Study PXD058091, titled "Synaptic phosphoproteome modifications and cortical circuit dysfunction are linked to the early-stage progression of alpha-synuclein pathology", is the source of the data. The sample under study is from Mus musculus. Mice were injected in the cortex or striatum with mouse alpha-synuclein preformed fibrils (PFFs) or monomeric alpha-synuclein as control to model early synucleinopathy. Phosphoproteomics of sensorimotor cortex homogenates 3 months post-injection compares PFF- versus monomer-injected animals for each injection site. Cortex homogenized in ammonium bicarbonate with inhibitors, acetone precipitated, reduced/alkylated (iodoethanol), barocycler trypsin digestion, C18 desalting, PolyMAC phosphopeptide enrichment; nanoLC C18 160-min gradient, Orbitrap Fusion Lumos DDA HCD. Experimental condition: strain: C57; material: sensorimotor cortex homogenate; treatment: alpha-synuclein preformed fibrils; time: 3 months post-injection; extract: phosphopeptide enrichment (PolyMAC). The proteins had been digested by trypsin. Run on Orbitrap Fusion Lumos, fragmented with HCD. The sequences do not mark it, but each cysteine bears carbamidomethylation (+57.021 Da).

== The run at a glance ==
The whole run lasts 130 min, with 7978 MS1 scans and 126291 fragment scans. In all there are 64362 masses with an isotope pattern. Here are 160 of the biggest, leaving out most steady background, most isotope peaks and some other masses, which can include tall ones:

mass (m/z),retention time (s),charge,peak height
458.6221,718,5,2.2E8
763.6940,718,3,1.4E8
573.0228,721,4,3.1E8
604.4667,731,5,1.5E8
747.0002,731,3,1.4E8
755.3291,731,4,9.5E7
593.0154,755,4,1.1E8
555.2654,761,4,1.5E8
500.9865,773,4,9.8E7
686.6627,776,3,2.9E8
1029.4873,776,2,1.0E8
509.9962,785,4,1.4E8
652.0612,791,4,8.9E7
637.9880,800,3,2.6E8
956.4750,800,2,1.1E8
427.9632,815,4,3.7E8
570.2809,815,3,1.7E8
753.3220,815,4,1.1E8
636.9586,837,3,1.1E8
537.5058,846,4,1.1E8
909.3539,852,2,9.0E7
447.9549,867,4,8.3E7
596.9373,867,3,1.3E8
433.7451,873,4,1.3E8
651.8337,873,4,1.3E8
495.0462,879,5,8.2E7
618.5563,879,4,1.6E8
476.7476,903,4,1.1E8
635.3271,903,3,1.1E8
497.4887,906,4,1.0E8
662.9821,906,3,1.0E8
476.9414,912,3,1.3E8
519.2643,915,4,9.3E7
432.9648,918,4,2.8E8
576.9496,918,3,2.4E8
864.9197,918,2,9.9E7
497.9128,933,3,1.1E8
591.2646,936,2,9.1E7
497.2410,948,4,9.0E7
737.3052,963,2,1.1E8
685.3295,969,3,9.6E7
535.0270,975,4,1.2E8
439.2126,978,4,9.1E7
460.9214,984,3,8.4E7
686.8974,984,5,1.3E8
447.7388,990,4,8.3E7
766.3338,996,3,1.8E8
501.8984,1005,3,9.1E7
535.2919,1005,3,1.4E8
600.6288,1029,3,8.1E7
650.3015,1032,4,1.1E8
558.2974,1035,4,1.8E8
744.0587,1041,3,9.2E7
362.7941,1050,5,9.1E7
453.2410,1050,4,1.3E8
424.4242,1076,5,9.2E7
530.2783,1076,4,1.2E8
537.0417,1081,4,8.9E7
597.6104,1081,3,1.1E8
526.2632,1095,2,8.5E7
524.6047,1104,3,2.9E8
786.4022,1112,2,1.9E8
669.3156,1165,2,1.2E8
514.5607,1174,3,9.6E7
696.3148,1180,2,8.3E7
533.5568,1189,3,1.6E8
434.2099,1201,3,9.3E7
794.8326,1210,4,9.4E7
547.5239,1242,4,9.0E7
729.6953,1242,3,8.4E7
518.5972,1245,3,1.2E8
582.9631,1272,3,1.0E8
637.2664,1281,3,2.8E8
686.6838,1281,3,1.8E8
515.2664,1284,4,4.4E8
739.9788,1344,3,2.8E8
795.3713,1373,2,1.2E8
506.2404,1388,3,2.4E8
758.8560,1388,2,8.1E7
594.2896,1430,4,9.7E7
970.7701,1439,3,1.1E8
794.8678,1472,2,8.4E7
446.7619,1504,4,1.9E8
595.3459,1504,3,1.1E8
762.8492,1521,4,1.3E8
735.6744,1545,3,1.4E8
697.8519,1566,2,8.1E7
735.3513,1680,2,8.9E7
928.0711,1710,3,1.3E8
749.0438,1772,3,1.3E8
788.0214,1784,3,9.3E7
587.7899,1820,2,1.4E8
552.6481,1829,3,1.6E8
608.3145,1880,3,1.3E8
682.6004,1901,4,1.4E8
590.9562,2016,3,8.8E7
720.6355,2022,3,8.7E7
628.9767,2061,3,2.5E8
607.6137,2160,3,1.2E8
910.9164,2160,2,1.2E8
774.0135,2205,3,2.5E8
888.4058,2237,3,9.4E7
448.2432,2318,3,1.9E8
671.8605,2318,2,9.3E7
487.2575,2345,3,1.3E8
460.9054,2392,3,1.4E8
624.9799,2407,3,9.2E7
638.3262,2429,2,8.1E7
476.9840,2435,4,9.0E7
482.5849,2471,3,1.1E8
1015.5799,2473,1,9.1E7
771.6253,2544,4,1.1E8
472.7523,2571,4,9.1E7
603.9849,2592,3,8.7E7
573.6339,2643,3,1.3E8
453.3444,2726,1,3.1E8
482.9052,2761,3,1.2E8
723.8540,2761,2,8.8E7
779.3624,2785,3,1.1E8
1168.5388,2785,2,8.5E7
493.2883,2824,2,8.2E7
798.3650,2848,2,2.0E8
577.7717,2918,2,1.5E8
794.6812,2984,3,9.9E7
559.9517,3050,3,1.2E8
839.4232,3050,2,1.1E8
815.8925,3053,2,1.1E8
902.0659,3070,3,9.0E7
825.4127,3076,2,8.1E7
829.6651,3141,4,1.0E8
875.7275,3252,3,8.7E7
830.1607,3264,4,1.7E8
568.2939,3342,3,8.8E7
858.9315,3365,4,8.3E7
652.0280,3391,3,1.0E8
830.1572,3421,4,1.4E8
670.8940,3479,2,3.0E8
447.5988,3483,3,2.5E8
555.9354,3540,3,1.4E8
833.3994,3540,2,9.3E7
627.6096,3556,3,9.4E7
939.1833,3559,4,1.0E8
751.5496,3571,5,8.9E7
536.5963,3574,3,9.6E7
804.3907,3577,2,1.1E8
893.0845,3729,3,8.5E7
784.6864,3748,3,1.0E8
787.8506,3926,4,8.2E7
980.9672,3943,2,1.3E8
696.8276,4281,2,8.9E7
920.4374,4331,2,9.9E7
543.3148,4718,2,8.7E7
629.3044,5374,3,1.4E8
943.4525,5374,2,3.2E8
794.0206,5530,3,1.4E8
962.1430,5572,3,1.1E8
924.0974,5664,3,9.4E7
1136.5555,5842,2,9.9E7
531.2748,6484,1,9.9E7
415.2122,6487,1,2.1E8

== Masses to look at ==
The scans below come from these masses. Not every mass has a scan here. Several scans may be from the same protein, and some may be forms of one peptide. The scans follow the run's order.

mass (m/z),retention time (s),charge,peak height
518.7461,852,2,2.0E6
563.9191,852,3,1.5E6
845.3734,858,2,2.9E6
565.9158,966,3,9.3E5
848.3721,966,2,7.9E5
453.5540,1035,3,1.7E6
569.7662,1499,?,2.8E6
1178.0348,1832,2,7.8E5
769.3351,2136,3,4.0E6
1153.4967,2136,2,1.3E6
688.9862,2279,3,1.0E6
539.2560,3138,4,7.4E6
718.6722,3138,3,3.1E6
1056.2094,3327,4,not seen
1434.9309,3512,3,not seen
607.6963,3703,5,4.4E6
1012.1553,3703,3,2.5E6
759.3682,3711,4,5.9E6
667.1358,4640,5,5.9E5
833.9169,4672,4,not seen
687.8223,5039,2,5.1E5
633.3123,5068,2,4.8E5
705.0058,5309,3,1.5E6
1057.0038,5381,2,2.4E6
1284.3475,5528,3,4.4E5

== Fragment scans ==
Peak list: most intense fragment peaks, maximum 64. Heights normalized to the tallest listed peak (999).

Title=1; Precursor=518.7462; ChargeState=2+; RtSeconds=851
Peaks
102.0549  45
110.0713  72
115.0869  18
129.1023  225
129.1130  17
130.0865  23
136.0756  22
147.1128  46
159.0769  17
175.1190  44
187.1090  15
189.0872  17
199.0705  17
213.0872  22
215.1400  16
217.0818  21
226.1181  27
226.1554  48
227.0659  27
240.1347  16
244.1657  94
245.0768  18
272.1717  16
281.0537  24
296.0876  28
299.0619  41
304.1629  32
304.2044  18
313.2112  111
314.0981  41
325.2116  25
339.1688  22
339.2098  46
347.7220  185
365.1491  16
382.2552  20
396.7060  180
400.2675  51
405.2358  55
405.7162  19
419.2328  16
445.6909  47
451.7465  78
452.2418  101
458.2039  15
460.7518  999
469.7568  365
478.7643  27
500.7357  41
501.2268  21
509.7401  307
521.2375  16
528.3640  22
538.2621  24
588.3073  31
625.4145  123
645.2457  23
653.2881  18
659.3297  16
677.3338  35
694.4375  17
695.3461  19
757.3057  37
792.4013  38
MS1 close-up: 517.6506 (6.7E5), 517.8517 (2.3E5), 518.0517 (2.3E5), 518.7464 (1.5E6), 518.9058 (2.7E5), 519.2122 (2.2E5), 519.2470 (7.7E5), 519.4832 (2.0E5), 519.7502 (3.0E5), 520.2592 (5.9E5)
Assigned peaks: 147.11 y1; 244.17 y2; 400.27 y3; 528.36 y4; 625.41 y5; 313.21 y5^2; 396.71 y6^2; 245.08 b2; 445.69 b7^2; 129.10 y1-H2O; 130.09 y1-NH3; 226.16 y2-H2O; 382.26 y3-H2O; 694.44 y6-H3PO4; 347.72 y6-H3PO4^2; 405.24 y7-H3PO4^2; 227.07 b2-H2O; 314.10 b3-H3PO4; 695.35 b6-H3PO4; 102.05 a1; 217.08 a2; 469.76 precursor-H3PO4^2; 509.74 precursor-H2O^2; 129.11 immonium R
Sequences that fit:
1) EDS[+79.9663]PKRPK (99%)
From: Hepatoma-derived growth factor (Hdgf, P51859)

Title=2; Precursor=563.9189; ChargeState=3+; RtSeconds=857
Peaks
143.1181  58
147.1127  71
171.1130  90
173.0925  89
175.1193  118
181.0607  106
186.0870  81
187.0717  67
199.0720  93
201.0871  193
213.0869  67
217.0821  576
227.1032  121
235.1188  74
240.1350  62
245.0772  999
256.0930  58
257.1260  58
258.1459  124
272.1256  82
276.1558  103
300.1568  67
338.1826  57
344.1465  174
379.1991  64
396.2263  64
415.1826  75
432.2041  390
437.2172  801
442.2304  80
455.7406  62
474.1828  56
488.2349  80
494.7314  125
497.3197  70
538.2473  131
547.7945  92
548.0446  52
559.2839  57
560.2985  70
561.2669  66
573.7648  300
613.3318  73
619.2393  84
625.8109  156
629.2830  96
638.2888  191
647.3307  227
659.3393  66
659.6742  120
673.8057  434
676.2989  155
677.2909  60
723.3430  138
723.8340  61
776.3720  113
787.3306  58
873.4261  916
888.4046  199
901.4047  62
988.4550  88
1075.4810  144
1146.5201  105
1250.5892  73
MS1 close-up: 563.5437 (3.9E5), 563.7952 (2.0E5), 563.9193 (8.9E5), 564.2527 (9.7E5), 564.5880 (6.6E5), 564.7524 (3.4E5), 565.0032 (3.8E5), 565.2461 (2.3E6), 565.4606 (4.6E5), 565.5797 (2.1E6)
Assigned peaks: 175.12 y1; 432.20 y3; 560.30 y4; 647.33 y5; 776.37 y6; 873.43 y7; 437.22 y7^2; 988.46 y8; 494.73 y8^2; 1075.48 y9; 538.25 y9^2; 1146.52 y10; 573.76 y10^2; 638.29 y11^2; 673.81 y12^2; 723.34 y13^2; 245.08 b2; 344.15 b3; 415.18 b4; 629.28 y11-H2O^2; 217.08 a2; 143.12 int(VA-CO); 171.11 int(VA); 173.09 int(AE-CO); 201.09 int(AE); 213.09 int(DP); 227.10 int(PE); 272.13 int(AEA); 300.16 int(EVA); 442.23 int(PESK)
Sequences that fit:
1) DEVAEASDPESKPCR (99%)
From: Huntingtin (Htt, P42859)

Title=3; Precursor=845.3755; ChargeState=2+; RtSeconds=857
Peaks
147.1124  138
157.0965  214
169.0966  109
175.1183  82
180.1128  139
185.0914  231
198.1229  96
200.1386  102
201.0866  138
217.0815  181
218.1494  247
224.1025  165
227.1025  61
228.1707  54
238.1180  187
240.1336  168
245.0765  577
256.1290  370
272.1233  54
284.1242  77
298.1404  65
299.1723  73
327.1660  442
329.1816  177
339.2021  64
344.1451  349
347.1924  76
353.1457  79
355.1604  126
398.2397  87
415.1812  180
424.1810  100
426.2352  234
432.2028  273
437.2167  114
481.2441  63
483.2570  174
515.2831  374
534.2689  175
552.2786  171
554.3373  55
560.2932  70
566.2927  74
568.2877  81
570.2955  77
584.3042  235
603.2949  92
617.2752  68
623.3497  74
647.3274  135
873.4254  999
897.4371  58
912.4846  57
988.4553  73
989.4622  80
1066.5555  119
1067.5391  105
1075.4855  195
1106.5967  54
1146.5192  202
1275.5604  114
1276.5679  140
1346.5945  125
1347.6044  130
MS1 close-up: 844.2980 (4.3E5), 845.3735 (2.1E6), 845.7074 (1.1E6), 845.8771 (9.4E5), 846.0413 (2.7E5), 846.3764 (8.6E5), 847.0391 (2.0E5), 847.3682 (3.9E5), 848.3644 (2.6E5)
The same neutral mass as scan 2, at another charge and at about the same time. The peaks in common include scan 2's y3, y4, y5, y7, y7^2, y8, y9 and y10.
Assigned peaks: 175.12 y1; 432.20 y3; 560.29 y4; 647.33 y5; 873.43 y7; 437.22 y7^2; 988.46 y8; 1075.49 y9; 1146.52 y10; 1275.56 y11; 1346.59 y12; 245.08 b2; 344.15 b3; 415.18 b4; 217.08 a2; 272.12 int(AEA); 989.46 y8 13C; 1276.57 y11 13C; 1347.60 y12 13C
Sequences that fit:
1) DEVAEASDPESKPCR (99%)
From: Huntingtin (Htt, P42859)

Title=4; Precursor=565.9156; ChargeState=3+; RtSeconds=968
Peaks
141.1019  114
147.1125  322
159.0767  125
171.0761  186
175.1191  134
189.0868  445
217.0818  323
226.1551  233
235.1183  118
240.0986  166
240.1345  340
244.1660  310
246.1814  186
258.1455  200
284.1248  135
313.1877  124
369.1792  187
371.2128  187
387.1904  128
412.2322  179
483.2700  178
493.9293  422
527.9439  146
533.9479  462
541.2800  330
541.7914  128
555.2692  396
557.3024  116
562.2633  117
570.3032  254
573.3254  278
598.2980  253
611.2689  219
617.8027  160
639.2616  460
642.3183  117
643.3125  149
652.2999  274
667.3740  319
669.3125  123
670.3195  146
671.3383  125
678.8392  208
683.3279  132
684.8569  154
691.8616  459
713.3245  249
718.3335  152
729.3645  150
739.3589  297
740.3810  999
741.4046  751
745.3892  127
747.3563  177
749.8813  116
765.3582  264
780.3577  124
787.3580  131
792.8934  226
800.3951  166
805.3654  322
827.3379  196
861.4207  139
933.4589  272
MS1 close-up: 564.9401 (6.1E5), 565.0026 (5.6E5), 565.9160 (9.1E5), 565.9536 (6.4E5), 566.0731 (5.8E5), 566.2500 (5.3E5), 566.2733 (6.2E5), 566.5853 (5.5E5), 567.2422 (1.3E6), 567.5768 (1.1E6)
Assigned peaks: 147.11 y1; 244.17 y2; 639.26 y5; 827.34 y7; 258.15 b2; 387.19 b3; 226.16 y2-H2O; 313.19 y3-H3PO4; 541.28 y5-H3PO4; 729.36 y7-H3PO4; 800.40 y8-H3PO4; 240.13 b2-H2O; 369.18 b3-H2O; 652.30 b6-H2O; 780.36 b7-H2O; 284.12 int(EPG)
Sequences that fit:
1) EKEPGEQASTPMS[+79.9663]PK (99%)
From: Huntingtin (Htt, P42859)
Probably mixed in: KMFDKGPDQTTDDADDAAGHK (4+), giving 412.23 y4; 483.27 y5; 598.30 y6; 713.32 y7

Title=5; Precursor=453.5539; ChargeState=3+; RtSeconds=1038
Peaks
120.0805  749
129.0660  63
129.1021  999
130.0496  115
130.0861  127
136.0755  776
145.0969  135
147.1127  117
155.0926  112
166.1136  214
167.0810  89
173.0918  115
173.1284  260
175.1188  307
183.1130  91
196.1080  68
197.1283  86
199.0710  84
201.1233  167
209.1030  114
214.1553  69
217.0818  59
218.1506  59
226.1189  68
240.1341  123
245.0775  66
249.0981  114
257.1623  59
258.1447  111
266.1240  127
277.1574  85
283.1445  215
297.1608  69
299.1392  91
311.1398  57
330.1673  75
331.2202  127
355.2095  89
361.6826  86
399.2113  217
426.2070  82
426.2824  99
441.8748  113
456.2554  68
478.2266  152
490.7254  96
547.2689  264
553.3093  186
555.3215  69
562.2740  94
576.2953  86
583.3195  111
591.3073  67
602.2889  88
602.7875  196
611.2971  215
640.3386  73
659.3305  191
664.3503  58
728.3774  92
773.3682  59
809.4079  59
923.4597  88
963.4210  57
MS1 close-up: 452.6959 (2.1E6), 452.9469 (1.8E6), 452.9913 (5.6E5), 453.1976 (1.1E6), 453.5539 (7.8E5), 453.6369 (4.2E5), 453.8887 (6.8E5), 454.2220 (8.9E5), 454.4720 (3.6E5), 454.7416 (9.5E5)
Assigned peaks: 175.12 y1; 331.22 y2; 166.11 y2^2; 297.16 y4^2; 361.68 y5^2; 426.21 y6^2; 490.73 y7^2; 547.27 y8^2; 611.30 y9^2; 266.12 b2; 963.42 y7-NH3; 602.29 y9-H2O^2; 602.79 y9-NH3^2; 249.10 b2-NH3; 120.08 immonium F
Sequences that fit:
1) HQIEEEFDRR (99%)
From: Huntingtin (Htt, P42859)
Probably mixed in: VKTDRPLPENPYHSR (4+), giving 399.21 y3; 562.27 y4; 659.33 y5; 773.37 y6

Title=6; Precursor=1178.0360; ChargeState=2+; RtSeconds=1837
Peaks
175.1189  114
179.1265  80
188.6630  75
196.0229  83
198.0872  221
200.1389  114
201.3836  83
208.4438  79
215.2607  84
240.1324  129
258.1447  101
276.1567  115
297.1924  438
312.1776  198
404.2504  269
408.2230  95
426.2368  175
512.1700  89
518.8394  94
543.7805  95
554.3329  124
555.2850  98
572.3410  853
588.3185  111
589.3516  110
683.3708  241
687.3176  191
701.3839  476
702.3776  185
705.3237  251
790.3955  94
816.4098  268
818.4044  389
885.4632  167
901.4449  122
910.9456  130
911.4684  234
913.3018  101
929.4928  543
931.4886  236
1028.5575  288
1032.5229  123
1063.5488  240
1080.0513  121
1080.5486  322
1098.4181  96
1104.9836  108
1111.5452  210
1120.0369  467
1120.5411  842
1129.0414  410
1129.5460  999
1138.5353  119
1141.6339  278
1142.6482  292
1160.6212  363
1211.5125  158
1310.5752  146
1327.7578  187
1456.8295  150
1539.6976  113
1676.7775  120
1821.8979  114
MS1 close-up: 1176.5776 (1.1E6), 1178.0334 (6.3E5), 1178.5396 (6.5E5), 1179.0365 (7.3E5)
Assigned peaks: 276.16 y2; 404.25 y3; 572.34 y5; 701.38 y6; 816.41 y7; 929.49 y8; 1028.56 y9; 1104.98 b21^2; 258.14 y2-H2O; 554.33 y5-H2O; 683.37 y6-H2O; 198.09 b3-H2O; 1129.04 precursor-H3PO4^2; 297.19 int(PAK); 426.24 int(EPAK); 1129.55 precursor-H3PO4^2 13C
Sequences that fit:
1) GSAEGSS[+79.9663]DEEGKLVIDEPAKEK (35%)
2) GS[+79.9663]AEGSSDEEGKLVIDEPAKEK (30%)
3) GSAEGS[+79.9663]SDEEGKLVIDEPAKEK (25%)
From: Hepatoma-derived growth factor (Hdgf, P51859)

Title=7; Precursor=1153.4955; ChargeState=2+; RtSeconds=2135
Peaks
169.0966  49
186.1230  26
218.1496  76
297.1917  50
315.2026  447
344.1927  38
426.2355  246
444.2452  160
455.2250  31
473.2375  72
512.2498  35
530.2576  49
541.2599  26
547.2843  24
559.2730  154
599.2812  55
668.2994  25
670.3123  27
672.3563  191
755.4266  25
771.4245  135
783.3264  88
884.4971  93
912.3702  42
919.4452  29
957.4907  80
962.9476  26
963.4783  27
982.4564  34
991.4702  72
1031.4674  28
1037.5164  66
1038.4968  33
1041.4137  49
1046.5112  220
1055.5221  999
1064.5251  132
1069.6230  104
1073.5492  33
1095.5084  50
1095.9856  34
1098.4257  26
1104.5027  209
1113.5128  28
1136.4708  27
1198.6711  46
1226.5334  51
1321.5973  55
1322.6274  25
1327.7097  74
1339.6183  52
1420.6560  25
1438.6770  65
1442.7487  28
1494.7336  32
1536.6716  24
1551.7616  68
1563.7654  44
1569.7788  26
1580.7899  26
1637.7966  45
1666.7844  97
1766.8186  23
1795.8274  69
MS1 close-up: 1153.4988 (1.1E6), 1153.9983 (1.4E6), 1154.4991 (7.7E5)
Assigned peaks: 218.15 y2; 315.20 y3; 444.25 y4; 559.27 y5; 672.36 y6; 771.42 y7; 1069.62 y10; 1198.67 y11; 1327.71 y12; 1442.75 y13; 186.12 b2; 344.19 b4; 473.24 b5; 530.26 b6; 297.19 y3-H2O; 426.24 y4-H2O; 541.26 y5-H2O; 169.10 b2-NH3; 455.23 b5-H2O; 512.25 b6-H2O; 599.28 b7-H3PO4; 1536.67 b15-H3PO4; 1104.50 precursor-H3PO4^2
Sequences that fit:
1) KGSAEGS[+79.9663]S[+79.9663]DEEGKLVIDEPAK (99%)
From: Hepatoma-derived growth factor (Hdgf, P51859)

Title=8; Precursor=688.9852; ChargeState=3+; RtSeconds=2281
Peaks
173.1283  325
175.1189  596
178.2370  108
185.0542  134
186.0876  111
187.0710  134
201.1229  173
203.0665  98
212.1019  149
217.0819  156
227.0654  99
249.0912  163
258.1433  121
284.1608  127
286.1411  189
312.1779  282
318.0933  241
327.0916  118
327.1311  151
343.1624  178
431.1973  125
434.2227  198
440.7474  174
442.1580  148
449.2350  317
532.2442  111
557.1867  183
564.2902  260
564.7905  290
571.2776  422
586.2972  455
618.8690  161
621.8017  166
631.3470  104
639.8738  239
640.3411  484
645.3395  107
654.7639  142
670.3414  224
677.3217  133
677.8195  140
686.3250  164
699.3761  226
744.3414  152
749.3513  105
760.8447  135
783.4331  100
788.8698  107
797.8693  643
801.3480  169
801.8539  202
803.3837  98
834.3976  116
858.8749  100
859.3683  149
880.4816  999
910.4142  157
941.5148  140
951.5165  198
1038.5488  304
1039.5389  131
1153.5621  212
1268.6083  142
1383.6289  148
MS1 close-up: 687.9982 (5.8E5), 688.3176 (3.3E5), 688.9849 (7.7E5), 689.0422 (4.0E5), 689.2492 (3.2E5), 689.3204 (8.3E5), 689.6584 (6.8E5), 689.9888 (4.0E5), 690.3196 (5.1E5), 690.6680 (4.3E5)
Assigned peaks: 175.12 y1; 434.22 y3; 571.28 y4; 670.34 y5; 783.43 y6; 880.48 y7; 440.75 y7^2; 951.52 y8; 1038.55 y9; 1153.56 y10; 1268.61 y11; 1383.63 y12; 749.35 y13^2; 797.87 y14^2; 286.14 b3; 343.16 b4; 788.87 y14-H2O^2; 258.14 a3; 318.09 int(DDS); 327.13 int(PND); 442.16 int(PNDD); 557.19 int(PNDDD)
Sequences that fit:
1) GDIGQPNDDDSAPLVHCVR (99%)
From: Huntingtin (Htt, P42859)

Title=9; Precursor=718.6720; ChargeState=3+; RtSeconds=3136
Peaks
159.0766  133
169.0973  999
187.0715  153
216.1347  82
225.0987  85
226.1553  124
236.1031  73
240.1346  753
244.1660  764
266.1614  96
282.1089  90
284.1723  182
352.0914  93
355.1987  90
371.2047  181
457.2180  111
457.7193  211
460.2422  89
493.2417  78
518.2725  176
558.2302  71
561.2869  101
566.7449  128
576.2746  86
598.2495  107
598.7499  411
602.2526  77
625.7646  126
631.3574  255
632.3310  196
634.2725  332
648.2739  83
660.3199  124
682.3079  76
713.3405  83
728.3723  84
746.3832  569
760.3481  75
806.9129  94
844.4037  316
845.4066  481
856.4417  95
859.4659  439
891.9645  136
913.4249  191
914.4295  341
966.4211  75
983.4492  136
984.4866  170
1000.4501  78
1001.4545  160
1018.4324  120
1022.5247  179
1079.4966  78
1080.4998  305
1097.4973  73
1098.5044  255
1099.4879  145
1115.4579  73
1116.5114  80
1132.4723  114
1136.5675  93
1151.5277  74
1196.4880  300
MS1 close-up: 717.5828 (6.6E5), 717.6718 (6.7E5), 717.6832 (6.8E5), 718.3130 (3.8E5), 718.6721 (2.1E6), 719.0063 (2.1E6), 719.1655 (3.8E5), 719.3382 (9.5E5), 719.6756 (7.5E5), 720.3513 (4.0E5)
Assigned peaks: 284.17 y2; 371.20 y3; 518.27 y4; 631.36 y5; 746.38 y6; 859.47 y7; 1022.52 y8; 1136.57 y9; 187.07 b2; 760.35 b7; 1018.43 b9; 1132.47 b10; 566.74 b10^2; 648.27 b11^2; 266.16 y2-H2O; 728.37 y6-H2O; 1115.46 b10-NH3; 558.23 b10-NH3^2; 159.08 a2
Sequences that fit:
1) GESKKDDEENYLDLFSHK (99%)
From: KH domain-containing, RNA-binding, signal transduction-associated protein 1 (Khdrbs1, Q60749)

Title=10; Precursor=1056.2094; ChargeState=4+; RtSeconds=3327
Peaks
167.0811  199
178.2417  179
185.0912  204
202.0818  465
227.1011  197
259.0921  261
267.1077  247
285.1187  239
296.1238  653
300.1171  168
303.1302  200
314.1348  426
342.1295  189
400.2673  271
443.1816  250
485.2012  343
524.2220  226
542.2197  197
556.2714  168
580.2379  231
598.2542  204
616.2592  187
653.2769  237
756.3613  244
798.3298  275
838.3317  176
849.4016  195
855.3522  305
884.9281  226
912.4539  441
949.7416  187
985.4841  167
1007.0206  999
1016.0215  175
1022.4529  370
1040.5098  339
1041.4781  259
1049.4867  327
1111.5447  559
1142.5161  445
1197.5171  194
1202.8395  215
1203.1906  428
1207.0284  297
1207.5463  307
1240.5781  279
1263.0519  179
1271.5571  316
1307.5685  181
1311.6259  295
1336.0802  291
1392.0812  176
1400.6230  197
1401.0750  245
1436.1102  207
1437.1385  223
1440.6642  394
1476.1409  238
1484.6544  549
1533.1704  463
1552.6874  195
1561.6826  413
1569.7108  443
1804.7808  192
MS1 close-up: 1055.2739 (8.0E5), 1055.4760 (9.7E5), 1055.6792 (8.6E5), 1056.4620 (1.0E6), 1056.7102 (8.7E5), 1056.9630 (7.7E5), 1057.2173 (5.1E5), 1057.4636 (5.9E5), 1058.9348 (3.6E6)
Assigned peaks: 756.36 y6; 912.45 y8; 1040.51 y9; 1111.54 y10; 556.27 y10^2; 1240.58 y11; 1311.63 y12; 1440.66 y13; 1569.71 y14; 849.40 y15^2; 884.93 y16^2; 1049.49 y19^2; 1142.52 y21^2; 1207.03 y22^2; 1271.56 y23^2; 1336.08 y24^2; 1436.11 y26^2; 1484.65 y27^2; 1533.17 y28^2; 1022.45 y28^3; 1561.68 y29^2; 1202.84 y34^3; 202.08 b2; 303.13 b3; 616.26 b6; 1552.69 y14-NH3; 1263.05 y23-NH3^2; 1392.08 y25-NH3^2; 1476.14 y27-NH3^2; 285.12 b3-H2O; 598.25 b6-H2O; 167.08 int(PS-H2O); 185.09 int(PS); 227.10 int(EP); 259.09 int(EE); 267.11 int(HE); 296.12 int(PSE-H2O); 300.12 int(PDS); 314.13 int(PSE); 342.13 int(EPD); 485.20 int(PDSGQ); 542.22 int(PDSGQG); 653.28 int(PPAEEE)
Sequences that fit:
1) NSTPSEPDSGQGPPAEEEEGEEEAAKEEAEAQGVRDHESL (99%)
From: Hepatoma-derived growth factor (Hdgf, P51859)

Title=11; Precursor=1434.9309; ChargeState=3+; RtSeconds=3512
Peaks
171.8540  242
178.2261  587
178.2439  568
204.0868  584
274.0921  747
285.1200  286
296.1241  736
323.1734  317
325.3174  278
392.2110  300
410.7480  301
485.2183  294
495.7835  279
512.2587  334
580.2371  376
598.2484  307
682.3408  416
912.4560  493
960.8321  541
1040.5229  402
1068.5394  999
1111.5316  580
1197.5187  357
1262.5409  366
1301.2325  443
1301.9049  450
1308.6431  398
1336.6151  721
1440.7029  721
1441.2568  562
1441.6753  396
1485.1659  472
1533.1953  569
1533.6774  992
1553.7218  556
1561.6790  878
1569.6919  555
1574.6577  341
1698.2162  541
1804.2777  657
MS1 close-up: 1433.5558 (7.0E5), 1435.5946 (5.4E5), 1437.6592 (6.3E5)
Assigned peaks: 912.46 y8; 1040.52 y9; 1111.53 y10; 1569.69 y14; 1533.20 y28^2; 1561.68 y29^2; 1698.22 y32^2; 1804.28 y34^2; 1262.54 y23-H2O^2; 285.12 b3-H3PO4; 598.25 b6-H3PO4; 323.17 int(GPPA)
Sequences that fit:
1) NS[+79.9663]TPSEPDSGQ[+0.9840]GPPAEEEEGEEEAAKEEAEAQGVRDHESL (25%)
2) NST[+79.9663]PSEPDSGQGPPAEEEEGEEEAAKEEAEAQGVRDHESL selected as M+1 (20%)
3) NS[+79.9663]TPSEPDSGQGPPAEEEEGEEEAAKEEAEAQGVRDHESL selected as M+1 (10%)
From: Hepatoma-derived growth factor (Hdgf, P51859), if the peptide is right

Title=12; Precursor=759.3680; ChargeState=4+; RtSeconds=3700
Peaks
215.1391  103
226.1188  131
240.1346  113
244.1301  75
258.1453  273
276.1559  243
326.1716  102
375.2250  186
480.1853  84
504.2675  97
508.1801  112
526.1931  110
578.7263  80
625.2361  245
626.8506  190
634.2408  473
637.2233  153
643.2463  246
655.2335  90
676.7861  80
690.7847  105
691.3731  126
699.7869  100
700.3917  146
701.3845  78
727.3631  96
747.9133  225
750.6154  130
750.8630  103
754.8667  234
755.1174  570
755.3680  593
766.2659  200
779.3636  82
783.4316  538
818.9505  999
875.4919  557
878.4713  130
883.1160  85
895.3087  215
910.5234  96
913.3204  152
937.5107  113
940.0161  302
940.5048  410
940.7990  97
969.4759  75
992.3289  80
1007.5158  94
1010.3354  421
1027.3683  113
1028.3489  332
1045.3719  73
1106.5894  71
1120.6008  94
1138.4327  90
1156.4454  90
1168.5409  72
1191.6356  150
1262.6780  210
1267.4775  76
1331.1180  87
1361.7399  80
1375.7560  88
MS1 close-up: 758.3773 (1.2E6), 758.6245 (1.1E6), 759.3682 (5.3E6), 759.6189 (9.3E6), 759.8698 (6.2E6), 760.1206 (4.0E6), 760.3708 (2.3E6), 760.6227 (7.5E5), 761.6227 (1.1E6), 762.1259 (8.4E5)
Assigned peaks: 276.16 y2; 375.23 y3; 504.27 y4; 700.39 y6; 910.52 y8; 626.85 y11^2; 691.37 y12^2; 747.91 y13^2; 783.43 y14^2; 818.95 y15^2; 875.49 y16^2; 940.02 y17^2; 526.19 b5; 655.23 b6; 913.32 b8; 1028.35 b9; 1156.45 b10; 578.73 b10^2; 643.25 b11^2; 699.79 b12^2; 258.15 y2-H2O; 508.18 b5-H2O; 637.22 b6-H2O; 766.27 b7-H2O; 895.31 b8-H2O; 1010.34 b9-H2O; 1138.43 b10-H2O; 1267.48 b11-H2O; 634.24 b11-H2O^2; 690.78 b12-H2O^2; 754.87 precursor-H2O^4; 755.12 precursor-NH3^4; 244.13 int(DK); 326.17 int(PVE); 755.37 precursor-NH3^4 13C
Sequences that fit:
1) ESGDHEEEDKEIAALEGERPLPVEVEK (99%)
From: Hepatoma-derived growth factor (Hdgf, P51859)

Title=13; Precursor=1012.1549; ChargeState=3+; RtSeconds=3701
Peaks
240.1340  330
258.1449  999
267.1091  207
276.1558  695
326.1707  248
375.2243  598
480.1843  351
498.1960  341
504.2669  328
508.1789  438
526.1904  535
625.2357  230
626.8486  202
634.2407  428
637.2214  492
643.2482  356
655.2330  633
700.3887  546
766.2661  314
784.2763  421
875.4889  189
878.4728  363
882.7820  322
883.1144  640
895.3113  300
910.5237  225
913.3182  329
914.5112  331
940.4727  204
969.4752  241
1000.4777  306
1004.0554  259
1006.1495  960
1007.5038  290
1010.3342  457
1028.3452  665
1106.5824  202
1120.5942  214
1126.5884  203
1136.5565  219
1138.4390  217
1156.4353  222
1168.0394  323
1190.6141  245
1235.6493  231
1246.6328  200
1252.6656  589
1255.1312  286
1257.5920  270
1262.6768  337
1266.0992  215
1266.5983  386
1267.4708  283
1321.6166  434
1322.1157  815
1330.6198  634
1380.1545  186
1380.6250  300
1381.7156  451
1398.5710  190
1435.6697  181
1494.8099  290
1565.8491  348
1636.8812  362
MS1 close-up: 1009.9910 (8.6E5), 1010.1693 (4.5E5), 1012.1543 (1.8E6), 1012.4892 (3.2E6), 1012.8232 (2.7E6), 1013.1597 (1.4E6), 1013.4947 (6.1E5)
The same neutral mass as scan 12, at another charge and at about the same time. Shared peaks include scan 12's b11^2, y2, y3, y4, y6, y8, y11^2 and y16^2.
Assigned peaks: 276.16 y2; 375.22 y3; 504.27 y4; 700.39 y6; 910.52 y8; 626.85 y11^2; 1494.81 y13; 1565.85 y14; 1636.88 y15; 875.49 y16^2; 1004.06 y18^2; 1190.61 y21^2; 1255.13 y22^2; 526.19 b5; 655.23 b6; 784.28 b7; 913.32 b8; 1028.35 b9; 1156.44 b10; 643.25 b11^2; 1398.57 b12; 1168.04 b21^2; 1266.10 b23^2; 1330.62 b24^2; 1380.15 b25^2; 258.14 y2-H2O; 1235.65 y11-NH3; 1246.63 y22-NH3^2; 508.18 b5-H2O; 637.22 b6-H2O; 766.27 b7-H2O; 895.31 b8-H2O; 1010.33 b9-H2O; 1138.44 b10-H2O; 1267.47 b11-H2O; 634.24 b11-H2O^2; 1257.59 b23-NH3^2; 1321.62 b24-H2O^2; 1322.12 b24-NH3^2; 1435.67 b26-H2O^2; 498.20 a5; 1006.15 precursor-H2O^3; 267.11 int(HE); 326.17 int(PVE); 1266.60 b23^2 13C
Sequences that fit:
1) ESGDHEEEDKEIAALEGERPLPVEVEK (99%)
From: Hepatoma-derived growth factor (Hdgf, P51859)

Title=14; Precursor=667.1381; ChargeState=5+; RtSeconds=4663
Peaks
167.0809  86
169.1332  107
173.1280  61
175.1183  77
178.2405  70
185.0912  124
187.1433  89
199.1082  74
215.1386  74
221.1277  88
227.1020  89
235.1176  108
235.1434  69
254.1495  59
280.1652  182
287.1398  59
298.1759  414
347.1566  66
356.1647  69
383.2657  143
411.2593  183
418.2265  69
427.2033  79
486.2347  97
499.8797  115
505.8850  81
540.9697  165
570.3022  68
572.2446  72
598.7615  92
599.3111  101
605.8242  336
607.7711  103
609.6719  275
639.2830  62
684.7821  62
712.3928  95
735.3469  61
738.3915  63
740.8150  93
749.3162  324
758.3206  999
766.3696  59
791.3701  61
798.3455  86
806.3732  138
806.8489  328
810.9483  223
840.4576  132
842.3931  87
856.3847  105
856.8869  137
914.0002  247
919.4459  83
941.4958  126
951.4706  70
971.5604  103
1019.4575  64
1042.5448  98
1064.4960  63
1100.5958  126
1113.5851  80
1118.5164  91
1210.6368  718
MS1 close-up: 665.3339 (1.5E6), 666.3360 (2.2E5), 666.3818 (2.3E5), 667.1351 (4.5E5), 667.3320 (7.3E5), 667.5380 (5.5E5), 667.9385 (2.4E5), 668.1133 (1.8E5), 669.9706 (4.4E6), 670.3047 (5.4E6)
Assigned peaks: 486.23 y4; 599.31 y5; 712.39 y6; 840.46 y8; 941.50 y9; 1042.54 y10; 1113.59 y11; 1210.64 y12; 605.82 y12^2; 810.95 y16^2; 540.97 y16^3; 572.24 b10^2; 607.77 b11^2; 758.32 b13^2; 505.89 b13^3; 806.85 b14^2; 856.38 b15^2; 598.76 b11-H2O^2; 749.32 b13-H2O^2; 798.35 b14-NH3^2; 167.08 int(PS-H2O); 185.09 int(PS); 280.17 int(PSL-H2O); 298.18 int(PSL); 411.26 int(PSLL); 856.89 b15^2 13C
Sequences that fit:
1) ENTATHHSHQAWDPVPSLLPATTGALISHDK (90%)
From: Huntingtin (Htt, P42859)

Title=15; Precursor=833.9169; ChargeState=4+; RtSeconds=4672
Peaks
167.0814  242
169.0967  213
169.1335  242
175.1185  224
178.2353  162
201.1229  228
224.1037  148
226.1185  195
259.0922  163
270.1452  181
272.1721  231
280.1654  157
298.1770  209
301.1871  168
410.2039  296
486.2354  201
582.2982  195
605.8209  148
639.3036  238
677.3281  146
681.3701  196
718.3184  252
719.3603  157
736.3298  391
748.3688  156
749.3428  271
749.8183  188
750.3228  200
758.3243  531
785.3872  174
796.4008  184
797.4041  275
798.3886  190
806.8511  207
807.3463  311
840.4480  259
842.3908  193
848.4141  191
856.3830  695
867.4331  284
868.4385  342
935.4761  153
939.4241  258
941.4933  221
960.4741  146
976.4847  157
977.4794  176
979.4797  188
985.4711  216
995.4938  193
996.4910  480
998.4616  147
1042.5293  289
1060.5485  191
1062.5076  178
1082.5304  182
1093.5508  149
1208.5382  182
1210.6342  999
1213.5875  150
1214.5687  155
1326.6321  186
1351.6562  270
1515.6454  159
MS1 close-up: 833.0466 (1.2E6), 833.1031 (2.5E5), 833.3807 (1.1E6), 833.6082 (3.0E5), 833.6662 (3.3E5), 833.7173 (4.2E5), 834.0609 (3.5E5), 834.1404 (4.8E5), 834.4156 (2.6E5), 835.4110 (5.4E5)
Assigned peaks: 486.24 y4; 840.45 y8; 941.49 y9; 1042.53 y10; 1210.63 y12; 605.82 y12^2; 996.49 y28^3; 1515.65 b13; 758.32 b13^2; 806.85 b14^2; 856.38 b15^2; 1062.51 b30^3; 582.30 y5-NH3; 749.82 b13-NH3^2; 939.42 b17-H2O^2; 270.15 int(PAT); 750.32 b13-NH3^2 13C; 807.35 b14^2 13C
Sequences that fit:
1) ENTATHHSHQAWDPVPSLLPATTGALISHDK selected as M+1 (90%)
From: Huntingtin (Htt, P42859)

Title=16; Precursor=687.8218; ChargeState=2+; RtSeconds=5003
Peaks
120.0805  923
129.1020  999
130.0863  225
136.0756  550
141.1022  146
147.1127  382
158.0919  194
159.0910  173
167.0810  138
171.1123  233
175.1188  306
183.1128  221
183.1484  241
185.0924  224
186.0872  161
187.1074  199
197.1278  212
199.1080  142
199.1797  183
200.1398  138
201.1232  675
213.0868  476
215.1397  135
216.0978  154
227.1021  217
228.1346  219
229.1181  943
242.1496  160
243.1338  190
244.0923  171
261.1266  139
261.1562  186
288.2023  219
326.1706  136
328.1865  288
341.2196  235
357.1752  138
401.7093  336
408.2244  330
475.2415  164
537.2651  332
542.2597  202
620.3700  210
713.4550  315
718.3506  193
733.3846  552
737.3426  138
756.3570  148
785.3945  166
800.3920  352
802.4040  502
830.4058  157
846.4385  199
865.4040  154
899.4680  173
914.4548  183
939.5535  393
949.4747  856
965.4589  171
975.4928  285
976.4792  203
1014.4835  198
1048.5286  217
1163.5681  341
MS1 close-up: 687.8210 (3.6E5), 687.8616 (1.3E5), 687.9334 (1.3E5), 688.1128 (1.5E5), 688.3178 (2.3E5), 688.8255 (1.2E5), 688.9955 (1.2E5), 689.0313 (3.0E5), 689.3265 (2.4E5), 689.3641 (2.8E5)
Assigned peaks: 147.11 y1; 261.16 y2; 408.22 y3; 537.27 y4; 733.38 y6; 229.12 b2; 328.19 b3; 129.10 y1-H2O; 130.09 y1-NH3; 802.40 y7-H3PO4; 401.71 y7-H3PO4^2; 949.47 y8-H3PO4; 475.24 y8-H3PO4^2; 1163.57 y10-H3PO4; 201.12 a2; 326.17 int(PVE); 120.08 immonium F
Sequences that fit:
1) IDVFS[+79.9663]PVEFNK (99%)
From: Vacuolar protein sorting-associated protein 51 homolog (Vps51, Q3UVL4)

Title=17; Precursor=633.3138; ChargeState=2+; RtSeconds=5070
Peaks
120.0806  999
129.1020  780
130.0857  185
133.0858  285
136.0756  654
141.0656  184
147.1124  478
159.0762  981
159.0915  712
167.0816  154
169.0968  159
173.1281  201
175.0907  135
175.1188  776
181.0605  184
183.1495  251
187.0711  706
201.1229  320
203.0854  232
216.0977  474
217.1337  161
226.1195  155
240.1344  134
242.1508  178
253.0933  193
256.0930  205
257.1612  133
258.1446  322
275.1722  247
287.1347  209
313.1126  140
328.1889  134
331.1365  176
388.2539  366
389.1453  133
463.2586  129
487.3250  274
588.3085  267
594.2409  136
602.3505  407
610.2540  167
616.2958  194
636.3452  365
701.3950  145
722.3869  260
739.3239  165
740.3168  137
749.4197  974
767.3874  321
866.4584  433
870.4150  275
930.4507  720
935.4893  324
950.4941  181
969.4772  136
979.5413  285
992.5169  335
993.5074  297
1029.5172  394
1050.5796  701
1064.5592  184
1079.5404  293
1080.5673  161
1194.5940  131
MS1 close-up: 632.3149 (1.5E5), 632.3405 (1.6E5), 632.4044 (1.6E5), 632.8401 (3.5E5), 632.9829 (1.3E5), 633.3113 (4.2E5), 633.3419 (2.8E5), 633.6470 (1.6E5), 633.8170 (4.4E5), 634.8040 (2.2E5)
Assigned peaks: 147.11 y1; 275.17 y2; 388.25 y3; 487.33 y4; 602.35 y5; 749.42 y6; 935.49 y7; 992.52 y8; 1079.54 y9; 187.07 b2; 129.10 y1-H2O; 130.09 y1-NH3; 257.16 y2-H2O; 258.14 y2-NH3; 256.09 b3-H2O; 313.11 b4-H2O; 159.08 a2; 216.10 int(ASG); 328.19 int(DVL); 120.08 immonium F; 159.09 immonium W
Sequences that fit:
1) DASGWFDVLQK (99%)
From: Huntingtin (Htt, P42859)

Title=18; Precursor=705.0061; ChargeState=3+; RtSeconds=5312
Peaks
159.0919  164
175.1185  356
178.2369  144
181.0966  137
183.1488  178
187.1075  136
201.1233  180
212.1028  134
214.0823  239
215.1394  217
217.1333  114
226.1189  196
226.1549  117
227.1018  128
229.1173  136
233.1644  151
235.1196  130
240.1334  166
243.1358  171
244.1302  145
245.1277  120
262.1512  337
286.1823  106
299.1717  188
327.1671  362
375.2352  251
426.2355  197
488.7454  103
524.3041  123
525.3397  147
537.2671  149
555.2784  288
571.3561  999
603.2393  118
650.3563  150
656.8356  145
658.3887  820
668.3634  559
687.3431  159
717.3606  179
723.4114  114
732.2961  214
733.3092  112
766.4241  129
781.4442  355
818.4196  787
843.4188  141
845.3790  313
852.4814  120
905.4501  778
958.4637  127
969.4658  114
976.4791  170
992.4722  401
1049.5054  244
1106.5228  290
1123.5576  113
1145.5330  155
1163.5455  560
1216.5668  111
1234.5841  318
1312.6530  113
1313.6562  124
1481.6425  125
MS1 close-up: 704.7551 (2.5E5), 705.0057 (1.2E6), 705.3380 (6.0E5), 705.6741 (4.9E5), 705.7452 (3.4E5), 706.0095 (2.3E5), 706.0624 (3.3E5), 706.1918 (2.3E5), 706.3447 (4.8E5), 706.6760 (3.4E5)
Assigned peaks: 175.12 y1; 262.15 y2; 375.24 y3; 571.36 y5; 286.18 y5^2; 658.39 y6; 818.42 y7; 905.45 y8; 1049.51 y10; 1106.52 y11; 1163.55 y12; 1234.58 y13; 245.13 y2-NH3; 1145.53 y12-H2O; 1216.57 y13-H2O; 214.08 b3-H3PO4; 327.17 b4-H3PO4; 426.24 b5-H3PO4; 555.28 b6-H3PO4; 668.36 b7-H3PO4; 781.44 b8-H3PO4; 852.48 b9-H3PO4; 201.12 int(LS); 215.14 int(EL-CO); 229.12 int(VE); 243.14 int(EL); 299.17 int(LAGG)
Sequences that fit:
1) SGS[+79.9663]IVELLAGGGSSCSPVLSR (60%)
2) S[+79.9663]GSIVELLAGGGSSCSPVLSR (40%)
From: Huntingtin (Htt, P42859)

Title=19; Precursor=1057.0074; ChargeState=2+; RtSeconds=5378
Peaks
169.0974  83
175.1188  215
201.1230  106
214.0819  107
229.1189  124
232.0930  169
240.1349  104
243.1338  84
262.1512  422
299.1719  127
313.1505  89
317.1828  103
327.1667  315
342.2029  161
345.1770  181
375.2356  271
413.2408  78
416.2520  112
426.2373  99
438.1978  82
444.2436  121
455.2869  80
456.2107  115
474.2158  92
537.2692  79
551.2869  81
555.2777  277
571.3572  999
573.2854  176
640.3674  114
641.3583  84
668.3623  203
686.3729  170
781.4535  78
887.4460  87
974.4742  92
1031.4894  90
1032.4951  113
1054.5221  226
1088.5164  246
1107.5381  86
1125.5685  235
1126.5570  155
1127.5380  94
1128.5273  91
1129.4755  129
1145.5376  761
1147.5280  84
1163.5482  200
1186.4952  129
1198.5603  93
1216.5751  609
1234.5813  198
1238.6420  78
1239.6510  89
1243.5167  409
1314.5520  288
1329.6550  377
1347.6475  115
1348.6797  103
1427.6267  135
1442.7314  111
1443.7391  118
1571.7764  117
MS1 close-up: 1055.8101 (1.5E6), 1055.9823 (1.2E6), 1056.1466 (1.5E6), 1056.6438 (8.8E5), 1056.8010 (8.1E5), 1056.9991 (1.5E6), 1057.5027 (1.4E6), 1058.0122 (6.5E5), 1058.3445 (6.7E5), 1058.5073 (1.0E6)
Assigned peaks: 175.12 y1; 262.15 y2; 375.24 y3; 571.36 y5; 1129.48 y10; 1186.50 y11; 1243.52 y12; 1314.55 y13; 1427.63 y14; 232.09 b3; 345.18 b4; 444.24 b5; 573.29 b6; 686.37 b7; 887.45 y8-H3PO4; 974.47 y9-H3PO4; 1031.49 y10-H3PO4; 1088.52 y11-H3PO4; 1145.54 y12-H3PO4; 1216.58 y13-H3PO4; 1329.66 y14-H3PO4; 1442.73 y15-H3PO4; 1571.78 y16-H3PO4; 214.08 b3-H2O; 327.17 b4-H2O; 426.24 b5-H2O; 555.28 b6-H2O; 668.36 b7-H2O; 781.45 b8-H2O; 317.18 a4; 416.25 a5; 201.12 int(SI); 229.12 int(VE); 243.13 int(EL); 299.17 int(LAGG); 342.20 int(IVE); 455.29 int(IVEL); 1032.50 y10-H3PO4 13C; 1443.74 y15-H3PO4 13C
Sequences that fit:
1) SGSIVELLAGGGSSCS[+79.9663]PVLSR (90%)
2) SGSIVELLAGGGSS[+79.9663]CSPVLSR (10%)
From: Huntingtin (Htt, P42859)

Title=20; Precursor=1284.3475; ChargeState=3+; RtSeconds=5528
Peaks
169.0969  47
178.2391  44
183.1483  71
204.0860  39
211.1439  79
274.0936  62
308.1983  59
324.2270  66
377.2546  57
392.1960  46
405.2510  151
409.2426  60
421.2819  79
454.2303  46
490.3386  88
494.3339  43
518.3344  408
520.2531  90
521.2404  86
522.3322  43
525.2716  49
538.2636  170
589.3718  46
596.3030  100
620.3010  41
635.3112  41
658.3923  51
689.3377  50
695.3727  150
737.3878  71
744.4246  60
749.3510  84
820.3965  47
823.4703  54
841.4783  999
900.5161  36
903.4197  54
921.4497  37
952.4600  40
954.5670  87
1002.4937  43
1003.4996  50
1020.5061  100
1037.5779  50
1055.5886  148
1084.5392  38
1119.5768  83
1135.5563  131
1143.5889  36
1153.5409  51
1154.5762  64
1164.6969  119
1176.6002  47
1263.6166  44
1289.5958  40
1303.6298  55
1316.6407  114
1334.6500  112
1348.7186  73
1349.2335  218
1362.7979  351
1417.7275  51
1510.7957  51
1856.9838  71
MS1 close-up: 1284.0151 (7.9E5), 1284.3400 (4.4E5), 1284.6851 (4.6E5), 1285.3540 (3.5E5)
Assigned peaks: 744.42 y8; 841.48 y9; 954.57 y10; 1164.70 y12; 1362.80 y14; 1348.72 y29^2; 823.47 y9-H2O; 538.26 b6-H3PO4; 635.31 b7-H3PO4; 1055.59 b11-H3PO4; 1135.56 b11-H2O; 308.20 int(PPL); 324.23 int(PLL); 405.25 int(PPPL); 409.24 int(PTPL); 421.28 int(PPLL); 454.23 int(PPSAT); 518.33 int(PPPLL); 522.33 int(PTPLL)
Sequences that fit:
1) ASPAT[+79.9663]QPPPLLPPSTPGPDATVVGSAPTPLLPPSATAAVK selected as M+2 (35%)
2) AS[+79.9663]PATQPPPLLPPSTPGPDATVVGSAPTPLLPPSATAAVK selected as M+2 (20%)
From: KH domain-containing, RNA-binding, signal transduction-associated protein 1 (Khdrbs1, Q60749), if the peptide is right

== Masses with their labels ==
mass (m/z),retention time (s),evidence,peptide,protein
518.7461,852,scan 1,EDS[+79.9663]PKRPK,Hdgf
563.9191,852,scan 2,DEVAEASDPESKPCR,Htt
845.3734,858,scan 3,DEVAEASDPESKPCR,Htt
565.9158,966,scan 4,EKEPGEQASTPMS[+79.9663]PK,Htt
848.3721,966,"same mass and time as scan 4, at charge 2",EKEPGEQASTPMS[+79.9663]PK,Htt
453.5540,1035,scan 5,HQIEEEFDRR,Htt
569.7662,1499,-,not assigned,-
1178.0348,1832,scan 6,GSAEGSS[+79.9663]DEEGKLVIDEPAKEK (site uncertain),Hdgf
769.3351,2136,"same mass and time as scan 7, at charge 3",KGSAEGS[+79.9663]S[+79.9663]DEEGKLVIDEPAK,Hdgf
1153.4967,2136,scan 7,KGSAEGS[+79.9663]S[+79.9663]DEEGKLVIDEPAK,Hdgf
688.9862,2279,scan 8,GDIGQPNDDDSAPLVHCVR,Htt
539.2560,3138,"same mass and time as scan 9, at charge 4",GESKKDDEENYLDLFSHK,Khdrbs1
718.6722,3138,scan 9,GESKKDDEENYLDLFSHK,Khdrbs1
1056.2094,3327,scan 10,NSTPSEPDSGQGPPAEEEEGEEEAAKEEAEAQGVRDHESL,Hdgf
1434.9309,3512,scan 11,NS[+79.9663]TPSEPDSGQ[+0.9840]GPPAEEEEGEEEAAKEEAEAQGVRDHESL (only a guess),"Hdgf, if the peptide is right"
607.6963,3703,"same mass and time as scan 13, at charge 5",ESGDHEEEDKEIAALEGERPLPVEVEK,Hdgf
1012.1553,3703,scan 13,ESGDHEEEDKEIAALEGERPLPVEVEK,Hdgf
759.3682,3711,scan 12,ESGDHEEEDKEIAALEGERPLPVEVEK,Hdgf
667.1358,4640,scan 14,ENTATHHSHQAWDPVPSLLPATTGALISHDK,Htt
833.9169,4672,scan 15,ENTATHHSHQAWDPVPSLLPATTGALISHDK selected as M+1,Htt
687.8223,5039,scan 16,IDVFS[+79.9663]PVEFNK,Vps51
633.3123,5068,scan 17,DASGWFDVLQK,Htt
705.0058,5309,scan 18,SGS[+79.9663]IVELLAGGGSSCSPVLSR (site uncertain),Htt
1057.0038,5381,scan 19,SGSIVELLAGGGSSCS[+79.9663]PVLSR (site uncertain),Htt
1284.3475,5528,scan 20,ASPAT[+79.9663]QPPPLLPPSTPGPDATVVGSAPTPLLPPSATAAVK selected as M+2 (only a guess),"Khdrbs1, if the peptide is right"

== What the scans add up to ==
- Scans 1, 6, 7, 10, 12 and 13: 5 peptides of Hepatoma-derived growth factor (Hdgf, P51859). These scans cover residues 126-148 and 163-237 of its 237 residues. Scan 11 may belong here too.
- Scans 2, 3, 4, 5, 8, 14, 15, 17, 18 and 19: 7 peptides of Huntingtin (Htt, P42859). These scans cover residues 396-416, 631-645, 648-666, 1167-1181, 1366-1376, 2543-2573 and 3078-3087 of its 3119 residues.